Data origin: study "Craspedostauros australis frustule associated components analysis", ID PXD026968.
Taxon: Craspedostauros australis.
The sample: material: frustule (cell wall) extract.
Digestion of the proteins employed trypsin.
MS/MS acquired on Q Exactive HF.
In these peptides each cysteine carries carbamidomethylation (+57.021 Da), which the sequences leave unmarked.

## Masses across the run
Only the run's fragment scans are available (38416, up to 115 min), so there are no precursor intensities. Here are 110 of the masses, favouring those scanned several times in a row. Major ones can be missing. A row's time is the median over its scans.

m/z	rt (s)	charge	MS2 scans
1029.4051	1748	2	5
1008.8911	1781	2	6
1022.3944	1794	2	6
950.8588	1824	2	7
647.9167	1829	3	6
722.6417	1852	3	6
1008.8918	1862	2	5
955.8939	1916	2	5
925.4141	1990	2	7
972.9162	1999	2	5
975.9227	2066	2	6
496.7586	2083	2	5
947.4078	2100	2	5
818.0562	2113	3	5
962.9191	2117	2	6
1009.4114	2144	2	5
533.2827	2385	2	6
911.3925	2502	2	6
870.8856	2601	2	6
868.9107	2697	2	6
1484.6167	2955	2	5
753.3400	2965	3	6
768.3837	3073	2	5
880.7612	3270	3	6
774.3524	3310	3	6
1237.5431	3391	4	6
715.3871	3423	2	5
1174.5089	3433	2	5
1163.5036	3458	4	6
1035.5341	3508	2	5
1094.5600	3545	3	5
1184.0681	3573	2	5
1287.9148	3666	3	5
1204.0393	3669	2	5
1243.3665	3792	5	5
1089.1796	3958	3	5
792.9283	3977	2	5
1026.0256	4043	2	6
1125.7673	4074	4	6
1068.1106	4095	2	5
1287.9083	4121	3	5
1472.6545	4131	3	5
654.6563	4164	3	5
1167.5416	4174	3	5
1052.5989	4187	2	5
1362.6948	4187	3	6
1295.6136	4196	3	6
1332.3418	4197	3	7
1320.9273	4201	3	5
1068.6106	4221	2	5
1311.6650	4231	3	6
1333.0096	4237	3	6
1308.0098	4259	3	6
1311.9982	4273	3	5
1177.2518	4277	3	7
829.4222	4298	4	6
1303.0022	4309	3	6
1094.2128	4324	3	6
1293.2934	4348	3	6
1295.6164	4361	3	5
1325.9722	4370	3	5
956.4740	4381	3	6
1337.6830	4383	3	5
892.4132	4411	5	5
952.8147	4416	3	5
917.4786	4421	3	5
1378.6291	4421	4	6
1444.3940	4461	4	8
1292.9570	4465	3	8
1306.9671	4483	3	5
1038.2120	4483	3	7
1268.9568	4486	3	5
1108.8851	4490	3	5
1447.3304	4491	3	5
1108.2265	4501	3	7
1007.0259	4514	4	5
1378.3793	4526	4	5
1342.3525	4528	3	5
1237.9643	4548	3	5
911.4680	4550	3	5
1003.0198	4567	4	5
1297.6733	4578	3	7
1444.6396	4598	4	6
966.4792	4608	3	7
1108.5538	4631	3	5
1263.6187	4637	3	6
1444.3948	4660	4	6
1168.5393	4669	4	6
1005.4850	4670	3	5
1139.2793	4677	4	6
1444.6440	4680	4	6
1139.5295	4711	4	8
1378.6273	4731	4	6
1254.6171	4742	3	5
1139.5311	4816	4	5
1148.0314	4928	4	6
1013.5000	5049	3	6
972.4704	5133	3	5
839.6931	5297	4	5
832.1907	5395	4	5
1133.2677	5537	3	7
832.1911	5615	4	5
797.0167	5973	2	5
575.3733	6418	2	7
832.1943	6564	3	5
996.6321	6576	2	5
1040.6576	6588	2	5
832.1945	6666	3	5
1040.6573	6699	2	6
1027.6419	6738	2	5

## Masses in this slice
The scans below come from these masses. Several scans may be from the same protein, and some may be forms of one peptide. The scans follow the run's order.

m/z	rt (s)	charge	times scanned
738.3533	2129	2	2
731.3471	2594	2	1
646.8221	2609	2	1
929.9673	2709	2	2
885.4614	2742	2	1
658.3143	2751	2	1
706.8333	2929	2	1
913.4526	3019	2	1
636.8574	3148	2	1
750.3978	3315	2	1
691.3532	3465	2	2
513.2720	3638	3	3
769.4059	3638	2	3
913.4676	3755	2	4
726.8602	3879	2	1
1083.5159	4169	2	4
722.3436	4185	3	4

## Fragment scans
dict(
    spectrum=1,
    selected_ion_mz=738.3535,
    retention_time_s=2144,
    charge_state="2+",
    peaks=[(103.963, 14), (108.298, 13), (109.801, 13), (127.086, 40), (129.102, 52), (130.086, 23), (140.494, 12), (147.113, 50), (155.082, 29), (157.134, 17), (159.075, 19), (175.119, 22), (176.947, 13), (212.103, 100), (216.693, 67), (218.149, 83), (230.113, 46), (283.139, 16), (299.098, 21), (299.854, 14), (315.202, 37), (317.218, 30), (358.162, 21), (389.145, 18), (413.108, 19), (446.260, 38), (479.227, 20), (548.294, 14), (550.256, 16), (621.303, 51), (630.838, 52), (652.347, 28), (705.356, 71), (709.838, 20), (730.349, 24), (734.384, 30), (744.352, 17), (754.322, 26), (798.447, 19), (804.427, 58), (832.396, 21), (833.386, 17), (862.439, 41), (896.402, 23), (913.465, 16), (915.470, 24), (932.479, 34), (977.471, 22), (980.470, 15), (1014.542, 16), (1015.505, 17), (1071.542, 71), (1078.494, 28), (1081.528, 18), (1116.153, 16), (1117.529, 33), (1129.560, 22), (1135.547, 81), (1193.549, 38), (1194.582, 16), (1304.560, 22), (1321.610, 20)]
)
Potential peptides:
1. GPQNM[Oxidation]QVCVEVAK [0.99]
Protein: Clathrin heavy chain (CAUS1442_LOCUS6089, A0A7R9WSL0)
Peak assignments:
218.15	y2
705.36	y6
804.43	y7
129.10	y1-H2O
147.11	y1
127.09	a2
446.26	y4
1193.55	y10
932.48	y8
317.22	y3
155.08	b2
754.32	b7-NH3
915.47	y8-NH3
130.09	y1-NH3
1129.56	y10-CH4SO
1321.61	y11
709.84	y12++
389.15	CVE internal
283.14	b3

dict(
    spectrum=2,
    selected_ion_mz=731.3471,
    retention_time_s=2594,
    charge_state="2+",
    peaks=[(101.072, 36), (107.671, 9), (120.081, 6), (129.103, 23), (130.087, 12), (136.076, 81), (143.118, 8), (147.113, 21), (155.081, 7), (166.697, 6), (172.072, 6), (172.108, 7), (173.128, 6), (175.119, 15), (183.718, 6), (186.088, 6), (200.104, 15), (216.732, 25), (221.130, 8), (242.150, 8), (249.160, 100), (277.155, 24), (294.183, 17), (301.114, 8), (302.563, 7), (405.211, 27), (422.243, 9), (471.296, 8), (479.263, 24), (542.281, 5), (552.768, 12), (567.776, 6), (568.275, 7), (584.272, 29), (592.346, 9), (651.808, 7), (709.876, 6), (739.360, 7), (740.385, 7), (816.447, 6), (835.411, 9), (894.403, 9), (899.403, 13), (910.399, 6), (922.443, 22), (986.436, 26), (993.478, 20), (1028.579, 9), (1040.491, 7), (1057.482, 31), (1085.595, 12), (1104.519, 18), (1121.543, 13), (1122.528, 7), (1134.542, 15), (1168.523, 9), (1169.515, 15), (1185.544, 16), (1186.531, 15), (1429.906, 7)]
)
Potential peptides:
1. YIQASCM[Oxidation]LGQFK [0.99]
Protein: Clathrin heavy chain (CAUS1442_LOCUS6089, A0A7R9WSL0)
Peak assignments:
249.16	a2
136.08	imm(Y)
101.07	imm(Q)
1057.48	y9
584.27	y10-H2O++
405.21	b3
986.44	y8
277.16	b2
479.26	y4
129.10	y1-H2O
922.44	y8-CH4SO
147.11	y1
1104.52	b10-CH4SO
294.18	y2
1185.54	y10
200.10	QA internal
899.40	y7
1121.54	y10-CH4SO
130.09	y1-NH3
835.41	y7-CH4SO
592.35	y5
422.24	y3
1168.52	b10
242.15	IQ internal
172.11	QA-CO internal
186.09	GQ internal
120.08	imm(F)

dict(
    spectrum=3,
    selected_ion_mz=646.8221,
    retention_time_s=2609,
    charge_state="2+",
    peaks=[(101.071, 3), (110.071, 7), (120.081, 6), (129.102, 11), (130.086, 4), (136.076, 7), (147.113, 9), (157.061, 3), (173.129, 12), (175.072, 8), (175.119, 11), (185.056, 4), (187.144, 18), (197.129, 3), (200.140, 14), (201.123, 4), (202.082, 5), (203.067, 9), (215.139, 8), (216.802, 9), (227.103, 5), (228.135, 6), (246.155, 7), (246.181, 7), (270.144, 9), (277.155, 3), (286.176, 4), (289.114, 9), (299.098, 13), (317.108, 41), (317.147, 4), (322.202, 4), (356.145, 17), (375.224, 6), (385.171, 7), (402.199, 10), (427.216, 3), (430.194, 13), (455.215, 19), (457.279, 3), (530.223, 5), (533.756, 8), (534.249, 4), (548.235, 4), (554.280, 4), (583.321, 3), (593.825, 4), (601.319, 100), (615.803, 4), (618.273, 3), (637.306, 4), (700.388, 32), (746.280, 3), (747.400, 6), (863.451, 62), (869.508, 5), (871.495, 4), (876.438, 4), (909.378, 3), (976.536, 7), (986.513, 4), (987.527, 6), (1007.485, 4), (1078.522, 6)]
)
Potential peptides:
1. DSNIYVPEEVK [0.99]
Protein: Clathrin heavy chain (CAUS1442_LOCUS6089, A0A7R9WSL0)
Peak assignments:
601.32	y5
863.45	y7
317.11	b3
700.39	y6
455.22	VPEE internal
356.15	PEE internal
200.14	NI-CO internal
430.19	b4
299.10	b3-H2O
129.10	y1-H2O
402.20	a4
289.11	a3
147.11	y1
203.07	b2
175.07	a2
246.18	y2
136.08	imm(Y)
976.54	y8
228.14	NI internal
375.22	y3
227.10	PE internal
202.08	SN internal
130.09	y1-NH3
185.06	b2-H2O
197.13	VP internal
277.16	IY internal

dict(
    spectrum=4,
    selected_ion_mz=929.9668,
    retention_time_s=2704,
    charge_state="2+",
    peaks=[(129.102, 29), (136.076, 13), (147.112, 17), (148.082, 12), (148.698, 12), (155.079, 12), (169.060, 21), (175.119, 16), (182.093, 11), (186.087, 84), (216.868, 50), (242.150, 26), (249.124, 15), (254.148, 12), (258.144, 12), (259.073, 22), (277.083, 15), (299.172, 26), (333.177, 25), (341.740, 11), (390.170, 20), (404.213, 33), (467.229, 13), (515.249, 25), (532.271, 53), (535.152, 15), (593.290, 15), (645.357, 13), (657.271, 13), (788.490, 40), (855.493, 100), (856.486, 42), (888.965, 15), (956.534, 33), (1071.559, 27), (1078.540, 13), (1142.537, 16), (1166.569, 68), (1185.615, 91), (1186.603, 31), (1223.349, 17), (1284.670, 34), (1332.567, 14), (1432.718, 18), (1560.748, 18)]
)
Potential peptides:
1. GQIEM[Oxidation]VNDTPLIQAGEK [0.99]
Protein: 60S acidic ribosomal protein P0 (CAUS1442_LOCUS12222, A0A7R9X0J0)
Peak assignments:
855.49	y8
1185.62	y11
186.09	b2
532.27	y5
1284.67	y12
956.53	y9
404.21	y4
129.10	y1-H2O
1071.56	y10
299.17	b3
242.15	QI internal
333.18	y3
515.25	y5-NH3
259.07	EM[Oxidation]-H2O internal
169.06	b2-NH3
390.17	IEM[Oxidation] internal
1560.75	y14
147.11	y1
277.08	EM[Oxidation] internal
645.36	y6
258.14	y2-H2O

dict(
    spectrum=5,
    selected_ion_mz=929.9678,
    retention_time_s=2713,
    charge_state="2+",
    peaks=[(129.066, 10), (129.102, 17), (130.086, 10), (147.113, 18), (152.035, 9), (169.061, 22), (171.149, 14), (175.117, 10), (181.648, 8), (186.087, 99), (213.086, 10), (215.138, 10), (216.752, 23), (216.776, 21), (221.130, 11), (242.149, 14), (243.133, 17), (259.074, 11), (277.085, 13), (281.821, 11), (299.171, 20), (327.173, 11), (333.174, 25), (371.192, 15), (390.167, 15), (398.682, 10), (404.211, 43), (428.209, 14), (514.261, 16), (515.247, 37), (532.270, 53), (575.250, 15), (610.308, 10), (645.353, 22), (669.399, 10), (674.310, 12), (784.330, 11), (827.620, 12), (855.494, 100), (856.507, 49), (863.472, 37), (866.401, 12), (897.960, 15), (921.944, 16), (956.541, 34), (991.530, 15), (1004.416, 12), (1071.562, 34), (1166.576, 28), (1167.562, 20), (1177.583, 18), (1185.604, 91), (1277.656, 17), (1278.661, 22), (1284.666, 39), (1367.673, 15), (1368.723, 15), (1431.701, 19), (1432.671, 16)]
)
The same precursor as scan 4 and at about the same time. Recurring here: that scan's y4, y5, y6, y8, y9, y10, y11 and y12.
Potential peptides:
1. GQIEM[Oxidation]VNDTPLIQAGEK [0.99]
Protein: 60S acidic ribosomal protein P0 (CAUS1442_LOCUS12222, A0A7R9X0J0)
Peak assignments:
855.49	y8
186.09	b2
1185.60	y11
532.27	y5
404.21	y4
1284.67	y12
515.25	y5-NH3
956.54	y9
1071.56	y10
333.17	y3
169.06	b2-NH3
645.35	y6
299.17	b3
1431.70	y13
147.11	y1
243.13	IE internal
129.10	y1-H2O
514.26	y5-H2O
390.17	IEM[Oxidation] internal
897.96	precursor-CH4SO++
371.19	QIE internal
575.25	b5
242.15	QI internal
428.21	b4
277.09	EM[Oxidation] internal
674.31	b6
1004.42	b9
259.07	EM[Oxidation]-H2O internal
215.14	IE-CO internal
130.09	y1-NH3
129.07	AG internal

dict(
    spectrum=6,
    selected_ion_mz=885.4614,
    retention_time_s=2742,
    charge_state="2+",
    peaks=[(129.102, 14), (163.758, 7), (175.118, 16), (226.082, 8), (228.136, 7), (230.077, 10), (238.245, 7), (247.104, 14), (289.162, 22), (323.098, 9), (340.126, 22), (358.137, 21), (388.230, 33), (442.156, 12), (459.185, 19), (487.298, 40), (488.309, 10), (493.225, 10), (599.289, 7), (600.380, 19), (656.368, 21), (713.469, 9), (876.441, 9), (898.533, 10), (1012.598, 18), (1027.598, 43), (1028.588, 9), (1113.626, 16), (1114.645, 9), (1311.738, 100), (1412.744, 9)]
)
Potential peptides:
1. TREDATWATHIVVNR via the M+1 peak [0.90]
Protein: Uncharacterized protein (CAUS1442_LOCUS9367, A0A7R9WY59)
Peak assignments:
487.30	y4
388.23	y3
289.16	y2
600.38	y5
175.12	y1
876.44	precursor-NH3++

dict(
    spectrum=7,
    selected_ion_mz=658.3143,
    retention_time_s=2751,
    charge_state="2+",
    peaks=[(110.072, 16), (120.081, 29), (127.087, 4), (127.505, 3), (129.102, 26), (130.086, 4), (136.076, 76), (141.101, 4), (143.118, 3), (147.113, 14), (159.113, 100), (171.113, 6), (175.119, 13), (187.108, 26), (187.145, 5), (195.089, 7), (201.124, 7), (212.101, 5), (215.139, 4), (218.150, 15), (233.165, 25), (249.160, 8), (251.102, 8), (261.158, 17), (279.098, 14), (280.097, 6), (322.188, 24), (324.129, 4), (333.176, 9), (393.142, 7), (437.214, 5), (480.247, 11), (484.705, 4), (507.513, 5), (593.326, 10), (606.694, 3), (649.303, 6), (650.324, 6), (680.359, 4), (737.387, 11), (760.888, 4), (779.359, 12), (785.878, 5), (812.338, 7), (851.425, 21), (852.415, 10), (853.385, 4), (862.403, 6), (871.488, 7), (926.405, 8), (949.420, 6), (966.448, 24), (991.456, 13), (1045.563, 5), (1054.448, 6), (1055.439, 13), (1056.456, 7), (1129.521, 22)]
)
Potential peptides:
1. SVYDNGSLFDAK [0.99]
Protein: 60S acidic ribosomal protein P0 (CAUS1442_LOCUS12222, A0A7R9X0J0)
Peak assignments:
159.11	a2
136.08	imm(Y)
120.08	imm(F)
129.10	y1-H2O
187.11	b2
233.17	LF-CO internal
966.45	y9
1129.52	y10
851.43	y8
261.16	LF internal
218.15	y2
279.10	YD internal
147.11	y1
480.25	y4
737.39	y7
593.33	y5
333.18	y3
251.10	YD-CO internal
201.12	y2-NH3
393.14	YDN internal
649.30	precursor-H2O++
949.42	y9-NH3
680.36	y6
130.09	y1-NH3

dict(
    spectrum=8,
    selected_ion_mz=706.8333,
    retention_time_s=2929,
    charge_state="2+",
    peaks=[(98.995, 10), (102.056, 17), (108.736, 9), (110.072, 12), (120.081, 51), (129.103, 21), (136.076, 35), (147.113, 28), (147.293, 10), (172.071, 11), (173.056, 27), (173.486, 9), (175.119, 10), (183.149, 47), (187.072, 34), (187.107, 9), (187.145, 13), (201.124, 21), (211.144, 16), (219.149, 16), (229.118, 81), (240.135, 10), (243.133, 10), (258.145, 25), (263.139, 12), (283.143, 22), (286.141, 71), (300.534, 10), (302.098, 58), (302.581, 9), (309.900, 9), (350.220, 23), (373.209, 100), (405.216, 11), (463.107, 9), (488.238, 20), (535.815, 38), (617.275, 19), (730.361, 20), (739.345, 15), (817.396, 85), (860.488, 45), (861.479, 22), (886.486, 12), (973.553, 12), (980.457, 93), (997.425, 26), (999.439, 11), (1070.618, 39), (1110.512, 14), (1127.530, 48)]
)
Potential peptides:
1. ADVFYSIEDPEK [0.99]
Protein: Uncharacterized protein (CAUS1442_LOCUS9013, A0A7R9WVJ7)
Peak assignments:
373.21	y3
980.46	y8
817.40	y7
286.14	b3
120.08	imm(F)
1127.53	y9
136.08	imm(Y)
187.07	b2
147.11	y1
258.15	a3
201.12	SI internal
129.10	y1-H2O
488.24	y4
730.36	y6
617.28	y5
102.06	imm(E)
1110.51	y9-NH3
243.13	IE internal

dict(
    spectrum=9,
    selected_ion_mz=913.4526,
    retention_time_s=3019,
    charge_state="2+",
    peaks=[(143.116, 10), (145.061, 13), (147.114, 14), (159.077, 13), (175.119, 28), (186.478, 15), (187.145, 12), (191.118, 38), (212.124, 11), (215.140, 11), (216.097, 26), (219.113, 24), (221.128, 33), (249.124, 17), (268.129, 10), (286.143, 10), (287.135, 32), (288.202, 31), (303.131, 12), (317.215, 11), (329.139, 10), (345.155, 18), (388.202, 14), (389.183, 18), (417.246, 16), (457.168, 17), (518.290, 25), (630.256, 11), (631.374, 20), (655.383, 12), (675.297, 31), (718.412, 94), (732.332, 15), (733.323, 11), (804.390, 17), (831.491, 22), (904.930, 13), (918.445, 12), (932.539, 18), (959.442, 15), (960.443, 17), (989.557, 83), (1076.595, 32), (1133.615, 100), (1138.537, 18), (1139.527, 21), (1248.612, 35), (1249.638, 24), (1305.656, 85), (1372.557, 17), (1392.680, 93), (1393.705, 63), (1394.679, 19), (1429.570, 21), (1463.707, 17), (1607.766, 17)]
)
Potential peptides:
1. AFSGASGDGSGTISLTELR [0.99]
Protein: EF-hand domain-containing protein (CAUS1442_LOCUS6993, A0A7R9WTF2)
Peak assignments:
1133.62	y11
718.41	y6
1392.68	y14
1305.66	y13
989.56	y9
191.12	a2
1076.60	y10
288.20	y2
175.12	y1
216.10	SGA internal
518.29	y4
219.11	b2
831.49	y7
631.37	y5
932.54	y8
345.16	b4-H2O
1607.77	y17
1463.71	y15
804.39	y17++
417.25	y3
904.93	precursor-NH3++
159.08	AS internal
145.06	SG internal
187.15	TI-CO internal
303.13	SGAS internal
215.14	TI internal

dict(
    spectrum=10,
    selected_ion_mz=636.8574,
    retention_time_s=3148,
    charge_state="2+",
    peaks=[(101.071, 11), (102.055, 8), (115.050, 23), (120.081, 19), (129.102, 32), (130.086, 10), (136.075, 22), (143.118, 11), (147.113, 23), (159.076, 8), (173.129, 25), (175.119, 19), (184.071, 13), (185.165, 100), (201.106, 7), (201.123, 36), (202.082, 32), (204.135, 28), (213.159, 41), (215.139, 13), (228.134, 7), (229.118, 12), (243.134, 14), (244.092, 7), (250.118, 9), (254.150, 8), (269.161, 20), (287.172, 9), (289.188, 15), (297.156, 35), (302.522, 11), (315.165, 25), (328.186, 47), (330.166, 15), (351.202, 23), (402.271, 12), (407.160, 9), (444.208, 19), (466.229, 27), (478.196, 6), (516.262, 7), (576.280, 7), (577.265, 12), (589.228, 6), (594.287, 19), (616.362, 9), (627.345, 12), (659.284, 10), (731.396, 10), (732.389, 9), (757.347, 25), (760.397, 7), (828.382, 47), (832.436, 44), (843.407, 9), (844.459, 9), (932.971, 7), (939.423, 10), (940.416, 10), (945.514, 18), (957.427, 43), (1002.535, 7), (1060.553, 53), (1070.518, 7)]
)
Potential peptides:
1. VLDITDDVLAAK [0.99]
Protein: 60S acidic ribosomal protein P0 (CAUS1442_LOCUS12222, A0A7R9X0J0)
Peak assignments:
185.17	a2
1060.55	y10
328.19	b3
832.44	y8
213.16	b2
201.12	y2-NH3
129.10	y1-H2O
147.11	y1
945.51	y9
289.19	y3
330.17	DIT internal
402.27	y4
130.09	y1-NH3
731.40	y7
616.36	y6

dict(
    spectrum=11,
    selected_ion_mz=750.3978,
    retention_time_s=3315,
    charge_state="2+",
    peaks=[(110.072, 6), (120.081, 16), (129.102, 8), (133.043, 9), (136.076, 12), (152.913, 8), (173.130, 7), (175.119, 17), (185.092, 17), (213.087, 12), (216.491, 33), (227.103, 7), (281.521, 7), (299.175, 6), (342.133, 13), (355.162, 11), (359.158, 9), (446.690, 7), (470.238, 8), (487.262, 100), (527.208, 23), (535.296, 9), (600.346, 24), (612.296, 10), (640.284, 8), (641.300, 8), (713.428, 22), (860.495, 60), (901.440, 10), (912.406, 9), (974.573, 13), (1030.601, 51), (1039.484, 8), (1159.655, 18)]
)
Potential peptides:
1. DPEQGIFLIPQSR [0.99]
Protein: Uncharacterized protein (CAUS1442_LOCUS9367, A0A7R9WY59)
Peak assignments:
487.26	y4
860.50	y7
1030.60	y9
600.35	y5
527.21	b5
713.43	y6
185.09	a2
175.12	y1
120.08	imm(F)
342.13	b3
213.09	b2
355.16	PEQ internal
612.30	a6
640.28	b6
470.24	y4-NH3
227.10	PE internal

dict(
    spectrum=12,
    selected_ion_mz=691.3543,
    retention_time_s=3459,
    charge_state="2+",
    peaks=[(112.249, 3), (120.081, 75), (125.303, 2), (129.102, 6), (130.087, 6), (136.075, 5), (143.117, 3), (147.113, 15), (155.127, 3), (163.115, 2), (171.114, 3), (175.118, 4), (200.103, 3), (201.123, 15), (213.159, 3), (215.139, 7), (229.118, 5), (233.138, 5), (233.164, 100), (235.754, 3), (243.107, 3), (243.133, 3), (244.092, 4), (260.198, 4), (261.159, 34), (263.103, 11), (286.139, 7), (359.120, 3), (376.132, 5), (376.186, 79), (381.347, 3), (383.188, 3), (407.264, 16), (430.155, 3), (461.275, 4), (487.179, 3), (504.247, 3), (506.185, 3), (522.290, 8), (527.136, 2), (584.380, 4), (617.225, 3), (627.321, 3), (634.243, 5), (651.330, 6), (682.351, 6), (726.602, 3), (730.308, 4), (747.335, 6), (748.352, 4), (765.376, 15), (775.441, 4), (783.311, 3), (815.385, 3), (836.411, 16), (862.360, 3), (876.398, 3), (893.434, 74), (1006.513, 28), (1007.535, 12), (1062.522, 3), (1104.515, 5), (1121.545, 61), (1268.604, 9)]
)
Potential peptides:
1. LFDLGANEDFIK [0.99]
Protein: Clathrin heavy chain (CAUS1442_LOCUS6089, A0A7R9WSL0)
Peak assignments:
233.16	a2
376.19	b3
120.08	imm(F)
893.43	y8
1121.55	y10
261.16	b2
1006.51	y9
836.41	y7
407.26	y3
765.38	y6
147.11	y1
201.12	DL-CO internal
263.10	FD internal
1268.60	y11
522.29	y4
286.14	DLG internal
129.10	y1-H2O
651.33	y5
682.35	precursor-H2O++
130.09	y1-NH3
229.12	DL internal
260.20	y2
748.35	y6-NH3
244.09	NE internal
359.12	NED internal
383.19	y6++
171.11	LG internal
506.19	NEDF internal
143.12	LG-CO internal
243.11	GAN internal
430.16	ANED internal

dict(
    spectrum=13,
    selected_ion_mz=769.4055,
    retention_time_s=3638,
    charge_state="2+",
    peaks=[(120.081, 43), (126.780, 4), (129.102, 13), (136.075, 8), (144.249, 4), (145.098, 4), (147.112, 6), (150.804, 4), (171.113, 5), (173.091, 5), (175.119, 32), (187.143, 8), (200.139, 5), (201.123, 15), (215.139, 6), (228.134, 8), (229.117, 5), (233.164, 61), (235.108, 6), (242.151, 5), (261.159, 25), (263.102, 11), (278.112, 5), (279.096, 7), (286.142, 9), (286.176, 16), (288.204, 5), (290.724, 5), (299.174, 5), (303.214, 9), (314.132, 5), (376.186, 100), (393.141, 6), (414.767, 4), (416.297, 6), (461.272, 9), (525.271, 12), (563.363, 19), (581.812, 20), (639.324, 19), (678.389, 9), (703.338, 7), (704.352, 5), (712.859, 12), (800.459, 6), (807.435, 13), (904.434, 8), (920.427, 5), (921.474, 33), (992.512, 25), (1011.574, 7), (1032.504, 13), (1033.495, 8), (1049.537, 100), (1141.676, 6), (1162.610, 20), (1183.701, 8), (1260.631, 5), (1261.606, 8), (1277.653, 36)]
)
Relative to scan 12, the neutral mass is about 156.10 Da heavier. The peaks in common include that scan's b2 and b3. Shifted by that mass: scan 12's y1 to 303.21 (y2 here), y2 to 416.30 (y3 here), y3 to 563.36 (y4 here), y4 to 678.39 (y5 here), y5 to 807.44 (y6 here).
Potential peptides:
1. LFDLGANEDFIKR [0.99]
Protein: Clathrin heavy chain (CAUS1442_LOCUS6089, A0A7R9WSL0)
Peak assignments:
376.19	b3
1049.54	y9
233.16	a2
120.08	imm(F)
1277.65	y11
921.47	y7
175.12	y1
261.16	b2
992.51	y8
581.81	y10++
1162.61	y10
563.36	y4
639.32	y11++
201.12	DL-CO internal
807.44	y6
1032.50	y9-NH3
525.27	y9++
712.86	y12++
263.10	FD internal
678.39	y5
303.21	y2
416.30	y3
235.11	FD-CO internal
1260.63	y11-NH3
229.12	DL internal
242.15	LGA internal
171.11	LG internal
704.35	y12-NH3++

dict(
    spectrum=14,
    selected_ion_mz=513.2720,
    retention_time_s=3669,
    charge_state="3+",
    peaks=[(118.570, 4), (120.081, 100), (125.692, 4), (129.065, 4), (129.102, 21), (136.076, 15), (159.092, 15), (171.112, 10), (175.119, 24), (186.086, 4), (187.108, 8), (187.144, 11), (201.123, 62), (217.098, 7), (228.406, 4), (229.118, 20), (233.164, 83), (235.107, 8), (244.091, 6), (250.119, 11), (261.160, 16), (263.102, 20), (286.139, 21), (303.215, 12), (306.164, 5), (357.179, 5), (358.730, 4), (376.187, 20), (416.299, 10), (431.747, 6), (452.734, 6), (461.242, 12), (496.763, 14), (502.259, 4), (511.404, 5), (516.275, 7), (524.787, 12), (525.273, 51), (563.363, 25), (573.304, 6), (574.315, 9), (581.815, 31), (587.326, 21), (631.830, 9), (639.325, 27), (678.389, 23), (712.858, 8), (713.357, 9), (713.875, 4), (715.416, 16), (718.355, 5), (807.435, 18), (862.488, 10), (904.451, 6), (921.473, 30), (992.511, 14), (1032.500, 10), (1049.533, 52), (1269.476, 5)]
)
Same neutral mass as scan 13, at another charge. The peaks in common include scan 13's y6, y7, y8, y9, y9++, y10++, y11++ and y12++.
Potential peptides:
1. LFDLGANEDFIKR [0.99]
Protein: Clathrin heavy chain (CAUS1442_LOCUS6089, A0A7R9WSL0)
Peak assignments:
120.08	imm(F)
233.16	a2
201.12	DL-CO internal
1049.53	y9
525.27	y9++
581.82	y10++
921.47	y7
639.33	y11++
563.36	y4
175.12	y1
678.39	y5
286.14	DLG internal
376.19	b3
229.12	DL internal
263.10	FD internal
807.44	y6
261.16	b2
496.76	y8++
992.51	y8
303.22	y2
461.24	y7++
1032.50	y9-NH3
416.30	y3
171.11	LG internal
713.36	b7-H2O
235.11	FD-CO internal
712.86	y12++
516.28	y9-H2O++
573.30	y10-NH3++
244.09	NE internal
452.73	y7-NH3++
904.45	y7-NH3
357.18	DLGA internal
129.07	GA internal
186.09	AN internal

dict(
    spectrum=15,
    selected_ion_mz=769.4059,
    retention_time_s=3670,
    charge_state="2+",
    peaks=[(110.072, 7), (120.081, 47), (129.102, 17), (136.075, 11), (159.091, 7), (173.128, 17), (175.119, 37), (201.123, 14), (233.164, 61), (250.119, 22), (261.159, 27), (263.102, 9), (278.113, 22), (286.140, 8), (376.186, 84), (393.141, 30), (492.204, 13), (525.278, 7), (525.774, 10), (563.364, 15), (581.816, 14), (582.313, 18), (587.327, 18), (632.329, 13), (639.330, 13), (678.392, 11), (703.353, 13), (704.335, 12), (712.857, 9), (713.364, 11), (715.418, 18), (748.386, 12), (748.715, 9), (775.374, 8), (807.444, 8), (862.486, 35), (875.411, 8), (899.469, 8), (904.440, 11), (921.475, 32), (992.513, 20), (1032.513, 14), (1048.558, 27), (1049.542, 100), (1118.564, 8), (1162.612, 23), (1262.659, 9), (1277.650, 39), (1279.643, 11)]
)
The same precursor as scan 13. Recurring here: scan 13's y8, y9, y9++, y10, y10++, y11, y11++ and y12++.
Potential peptides:
1. LFDLGANEDFIKR [0.99]
Protein: Clathrin heavy chain (CAUS1442_LOCUS6089, A0A7R9WSL0)
Peak assignments:
1049.54	y9
376.19	b3
233.16	a2
120.08	imm(F)
1277.65	y11
175.12	y1
921.48	y7
261.16	b2
1162.61	y10
992.51	y8
582.31	y10++ 13C
563.36	y4
1032.51	y9-NH3
581.82	y10++
639.33	y11++
704.34	y12-NH3++
713.36	b7-H2O
678.39	y5
904.44	y7-NH3
712.86	y12++
263.10	FD internal
286.14	DLG internal
807.44	y6
525.28	y9++

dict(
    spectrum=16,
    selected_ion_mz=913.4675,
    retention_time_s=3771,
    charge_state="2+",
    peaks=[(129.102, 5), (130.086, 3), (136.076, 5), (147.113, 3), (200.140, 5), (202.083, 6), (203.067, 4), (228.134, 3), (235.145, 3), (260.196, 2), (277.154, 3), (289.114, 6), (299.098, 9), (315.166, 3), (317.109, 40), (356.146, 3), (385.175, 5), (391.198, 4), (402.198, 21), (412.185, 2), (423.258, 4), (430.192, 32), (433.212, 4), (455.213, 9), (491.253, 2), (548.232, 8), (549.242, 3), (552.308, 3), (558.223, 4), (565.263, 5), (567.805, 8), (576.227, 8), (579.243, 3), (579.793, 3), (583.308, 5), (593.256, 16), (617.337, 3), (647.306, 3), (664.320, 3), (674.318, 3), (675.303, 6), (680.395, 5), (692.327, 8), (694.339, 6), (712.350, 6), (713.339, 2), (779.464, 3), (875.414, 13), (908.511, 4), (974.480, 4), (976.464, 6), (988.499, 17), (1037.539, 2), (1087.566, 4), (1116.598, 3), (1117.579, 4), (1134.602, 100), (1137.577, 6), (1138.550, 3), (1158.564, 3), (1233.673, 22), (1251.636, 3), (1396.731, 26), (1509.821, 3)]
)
Against scan 3, the neutral mass is about 533.29 Da heavier. Recurring here: scan 3's b2, b3, b4 and y1. Shifted by that mass: that scan's y2 to 779.46 (y6 here), y3 to 908.51 (y7 here), y5 to 1134.60 (y9 here), y6 to 1233.67 (y10 here), y7 to 1396.73 (y11 here).
Potential peptides:
1. DSNIYVPEEVKEYLK [0.99]
Protein: Clathrin heavy chain (CAUS1442_LOCUS6089, A0A7R9WSL0)
Peak assignments:
1134.60	y9
317.11	b3
430.19	b4
1396.73	y11
1233.67	y10
402.20	a4
593.26	b5
455.21	VPEE internal
299.10	b3-H2O
567.81	y9++
576.23	b5-NH3
692.33	b6
712.35	PEEVKE internal
675.30	b6-NH3
289.11	a3
202.08	SN internal
583.31	PEEVK internal
680.40	y5
200.14	NI-CO internal
136.08	imm(Y)
565.26	a5
129.10	y1-H2O
391.20	NIY internal
1117.58	y9-NH3
423.26	y3
203.07	b2
908.51	y7
552.31	y4
1116.60	y9-H2O
147.11	y1
356.15	PEE internal
779.46	y6
130.09	y1-NH3
277.15	IY internal
315.17	SNI internal
228.13	NI internal
674.32	b6-H2O
1509.82	y12
617.34	y10++
1037.54	y8
412.19	b4-H2O
260.20	y2

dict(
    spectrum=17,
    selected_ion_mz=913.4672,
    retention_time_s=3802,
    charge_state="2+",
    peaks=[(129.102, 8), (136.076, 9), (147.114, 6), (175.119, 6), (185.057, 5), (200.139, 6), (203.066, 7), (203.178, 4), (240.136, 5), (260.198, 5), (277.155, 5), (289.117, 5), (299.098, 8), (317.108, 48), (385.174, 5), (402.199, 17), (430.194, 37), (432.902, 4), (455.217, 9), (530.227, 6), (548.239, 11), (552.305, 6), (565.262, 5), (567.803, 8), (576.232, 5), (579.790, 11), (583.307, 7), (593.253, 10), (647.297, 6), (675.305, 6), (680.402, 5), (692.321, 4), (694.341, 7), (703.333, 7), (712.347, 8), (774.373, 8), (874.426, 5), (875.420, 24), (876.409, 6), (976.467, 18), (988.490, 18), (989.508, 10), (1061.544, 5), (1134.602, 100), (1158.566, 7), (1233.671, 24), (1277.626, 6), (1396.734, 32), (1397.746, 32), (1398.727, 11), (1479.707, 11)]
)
The same precursor as scan 16. The peaks in common include that scan's y1, y2, y4, y5, y9, y9++, y10 and y11.
Potential peptides:
1. DSNIYVPEEVKEYLK [0.99]
Protein: Clathrin heavy chain (CAUS1442_LOCUS6089, A0A7R9WSL0)
Peak assignments:
1134.60	y9
317.11	b3
430.19	b4
1397.75	y11 13C
1396.73	y11
1233.67	y10
402.20	a4
593.25	b5
455.22	VPEE internal
136.08	imm(Y)
712.35	PEEVKE internal
129.10	y1-H2O
299.10	b3-H2O
567.80	y9++
203.07	b2
583.31	PEEVK internal
552.31	y4
675.31	b6-NH3
147.11	y1
680.40	y5
277.16	IY internal
185.06	b2-H2O
576.23	b5-NH3
260.20	y2
565.26	a5
289.12	a3
692.32	b6

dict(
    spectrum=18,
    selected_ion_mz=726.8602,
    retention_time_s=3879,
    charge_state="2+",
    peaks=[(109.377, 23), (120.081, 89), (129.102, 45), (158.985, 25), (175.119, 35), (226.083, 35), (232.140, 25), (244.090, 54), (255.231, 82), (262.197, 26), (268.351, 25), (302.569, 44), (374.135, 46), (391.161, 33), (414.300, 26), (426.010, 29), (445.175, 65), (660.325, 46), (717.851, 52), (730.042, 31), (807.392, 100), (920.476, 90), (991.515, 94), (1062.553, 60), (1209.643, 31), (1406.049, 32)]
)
Potential peptides:
1. QDFAALFDEAIGR [0.99]
Protein: Uncharacterized protein (CAUS1442_LOCUS9367, A0A7R9WY59)
Peak assignments:
807.39	y7
991.52	y9
920.48	y8
120.08	imm(F)
445.18	b4-NH3
1062.55	y10
244.09	b2
717.85	precursor-H2O++
660.33	y6
374.14	b3-NH3
226.08	b2-H2O
175.12	y1
391.16	b3
1209.64	y11
232.14	y2

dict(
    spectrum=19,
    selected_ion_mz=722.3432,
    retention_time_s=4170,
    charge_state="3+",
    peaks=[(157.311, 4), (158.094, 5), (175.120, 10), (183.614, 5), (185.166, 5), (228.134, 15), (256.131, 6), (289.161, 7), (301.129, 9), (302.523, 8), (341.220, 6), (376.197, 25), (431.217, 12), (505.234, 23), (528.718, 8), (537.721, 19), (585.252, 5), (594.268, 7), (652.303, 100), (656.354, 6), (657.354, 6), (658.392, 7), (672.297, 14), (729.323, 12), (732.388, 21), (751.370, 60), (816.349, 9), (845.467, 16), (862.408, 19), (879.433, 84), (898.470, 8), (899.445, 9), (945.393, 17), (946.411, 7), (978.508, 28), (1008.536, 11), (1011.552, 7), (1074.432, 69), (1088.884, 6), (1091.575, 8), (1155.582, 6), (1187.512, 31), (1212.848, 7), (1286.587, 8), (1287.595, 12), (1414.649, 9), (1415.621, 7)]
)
Potential peptides:
1. YHEELGSEELVQVFESNR [0.99]
Protein: Clathrin heavy chain (CAUS1442_LOCUS6089, A0A7R9WSL0)
Peak assignments:
652.30	y5
879.43	y7
1074.43	b9
751.37	y6
1187.51	b10
978.51	y8
376.20	y3
505.23	y4
862.41	y7-NH3
537.72	b9++
945.39	b8
228.13	VQ internal
672.30	b5
729.32	b6
431.22	y7-H2O++
175.12	y1
816.35	b7
301.13	b2
1414.65	b12
1091.58	y9
1286.59	b11
528.72	b9-H2O++
594.27	b10++
289.16	y2
341.22	LVQ internal
585.25	b10-H2O++
158.09	y1-NH3

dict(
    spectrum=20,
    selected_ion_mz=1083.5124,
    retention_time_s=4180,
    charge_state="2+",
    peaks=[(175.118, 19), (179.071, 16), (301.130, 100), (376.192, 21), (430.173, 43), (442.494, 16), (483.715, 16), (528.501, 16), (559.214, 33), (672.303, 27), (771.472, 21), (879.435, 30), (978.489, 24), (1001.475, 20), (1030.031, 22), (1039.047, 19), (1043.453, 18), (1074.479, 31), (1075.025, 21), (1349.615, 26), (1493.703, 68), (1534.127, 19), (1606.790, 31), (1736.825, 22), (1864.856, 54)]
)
Potential peptides:
1. YHEELGSEELVQVFESNR via the M+1 peak [0.99]
Protein: Clathrin heavy chain (CAUS1442_LOCUS6089, A0A7R9WSL0)
Peak assignments:
301.13	b2
1493.70	y13
1864.86	y16
430.17	b3
559.21	b4
1606.79	y14
1074.48	precursor-NH3++
879.44	y7
672.30	b5
978.49	y8
376.19	y3
1001.48	y17++
175.12	y1

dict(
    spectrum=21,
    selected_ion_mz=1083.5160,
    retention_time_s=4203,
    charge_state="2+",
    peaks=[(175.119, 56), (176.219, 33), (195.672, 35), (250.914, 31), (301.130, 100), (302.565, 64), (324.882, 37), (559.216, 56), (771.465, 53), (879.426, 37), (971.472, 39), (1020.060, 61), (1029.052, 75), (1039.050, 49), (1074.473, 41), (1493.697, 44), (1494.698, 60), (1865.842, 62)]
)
Potential peptides:
1. YHEELGSEELVQVFESNR via the M+1 peak [0.90]
Protein: Clathrin heavy chain (CAUS1442_LOCUS6089, A0A7R9WSL0)
Peak assignments:
301.13	b2
1494.70	y13 13C
175.12	y1
559.22	b4
1493.70	y13
879.43	y7

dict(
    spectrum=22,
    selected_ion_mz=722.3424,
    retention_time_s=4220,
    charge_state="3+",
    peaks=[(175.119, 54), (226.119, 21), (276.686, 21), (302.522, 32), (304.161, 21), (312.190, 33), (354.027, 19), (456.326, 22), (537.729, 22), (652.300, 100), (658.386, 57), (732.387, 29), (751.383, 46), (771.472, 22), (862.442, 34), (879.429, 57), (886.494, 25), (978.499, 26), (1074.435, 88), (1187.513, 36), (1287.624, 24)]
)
Same precursor as scan 19. Shared peaks include scan 19's b9, b9++, b10, y1, y5, y6, y7 and y8.
Potential peptides:
1. YHEELGSEELVQVFESNR [0.90]
Protein: Clathrin heavy chain (CAUS1442_LOCUS6089, A0A7R9WSL0)
Peak assignments:
652.30	y5
1074.44	b9
879.43	y7
175.12	y1
751.38	y6
1187.51	b10
978.50	y8
537.73	b9++

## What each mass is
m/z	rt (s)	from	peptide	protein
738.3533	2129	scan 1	GPQNM[Oxidation]QVCVEVAK	Clathrin heavy chain (A0A7R9WSL0)
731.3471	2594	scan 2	YIQASCM[Oxidation]LGQFK	Clathrin heavy chain (A0A7R9WSL0)
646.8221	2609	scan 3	DSNIYVPEEVK	Clathrin heavy chain (A0A7R9WSL0)
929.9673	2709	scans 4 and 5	GQIEM[Oxidation]VNDTPLIQAGEK	60S acidic ribosomal protein P0 (A0A7R9X0J0)
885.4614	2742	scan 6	TREDATWATHIVVNR via the M+1 peak	Uncharacterized protein (A0A7R9WY59)
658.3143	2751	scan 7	SVYDNGSLFDAK	60S acidic ribosomal protein P0 (A0A7R9X0J0)
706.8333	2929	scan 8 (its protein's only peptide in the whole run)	ADVFYSIEDPEK	Uncharacterized protein (A0A7R9WVJ7) (rests on one peptide)
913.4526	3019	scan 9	AFSGASGDGSGTISLTELR	EF-hand domain-containing protein (A0A7R9WTF2)
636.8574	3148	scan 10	VLDITDDVLAAK	60S acidic ribosomal protein P0 (A0A7R9X0J0)
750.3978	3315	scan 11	DPEQGIFLIPQSR	Uncharacterized protein (A0A7R9WY59)
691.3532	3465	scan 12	LFDLGANEDFIK	Clathrin heavy chain (A0A7R9WSL0)
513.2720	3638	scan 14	LFDLGANEDFIKR	Clathrin heavy chain (A0A7R9WSL0)
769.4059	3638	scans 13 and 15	LFDLGANEDFIKR	Clathrin heavy chain (A0A7R9WSL0)
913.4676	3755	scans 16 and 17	DSNIYVPEEVKEYLK	Clathrin heavy chain (A0A7R9WSL0)
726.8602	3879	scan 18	QDFAALFDEAIGR	Uncharacterized protein (A0A7R9WY59)
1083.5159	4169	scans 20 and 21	YHEELGSEELVQVFESNR via the M+1 peak	Clathrin heavy chain (A0A7R9WSL0)
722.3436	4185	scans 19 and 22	YHEELGSEELVQVFESNR	Clathrin heavy chain (A0A7R9WSL0)

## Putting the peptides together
- Scans 1, 2, 3, 12, 13, 14, 15, 16, 17, 19, 20, 21 and 22: 7 peptides of Clathrin heavy chain (CAUS1442_LOCUS6089, A0A7R9WSL0). These scans cover residues 10-22, 24-41, 66-77, 85-99 and 154-166 of its 181 residues.
- Scans 4, 5, 7 and 10: 3 peptides of 60S acidic ribosomal protein P0 (CAUS1442_LOCUS12222, A0A7R9X0J0). These scans cover residues 4-20 and 45-68 of its 177 residues.
- Scans 6, 11 and 18: 3 peptides of Uncharacterized protein (CAUS1442_LOCUS9367, A0A7R9WY59). These scans cover residues 210-222 and 257-284 of its 290 residues.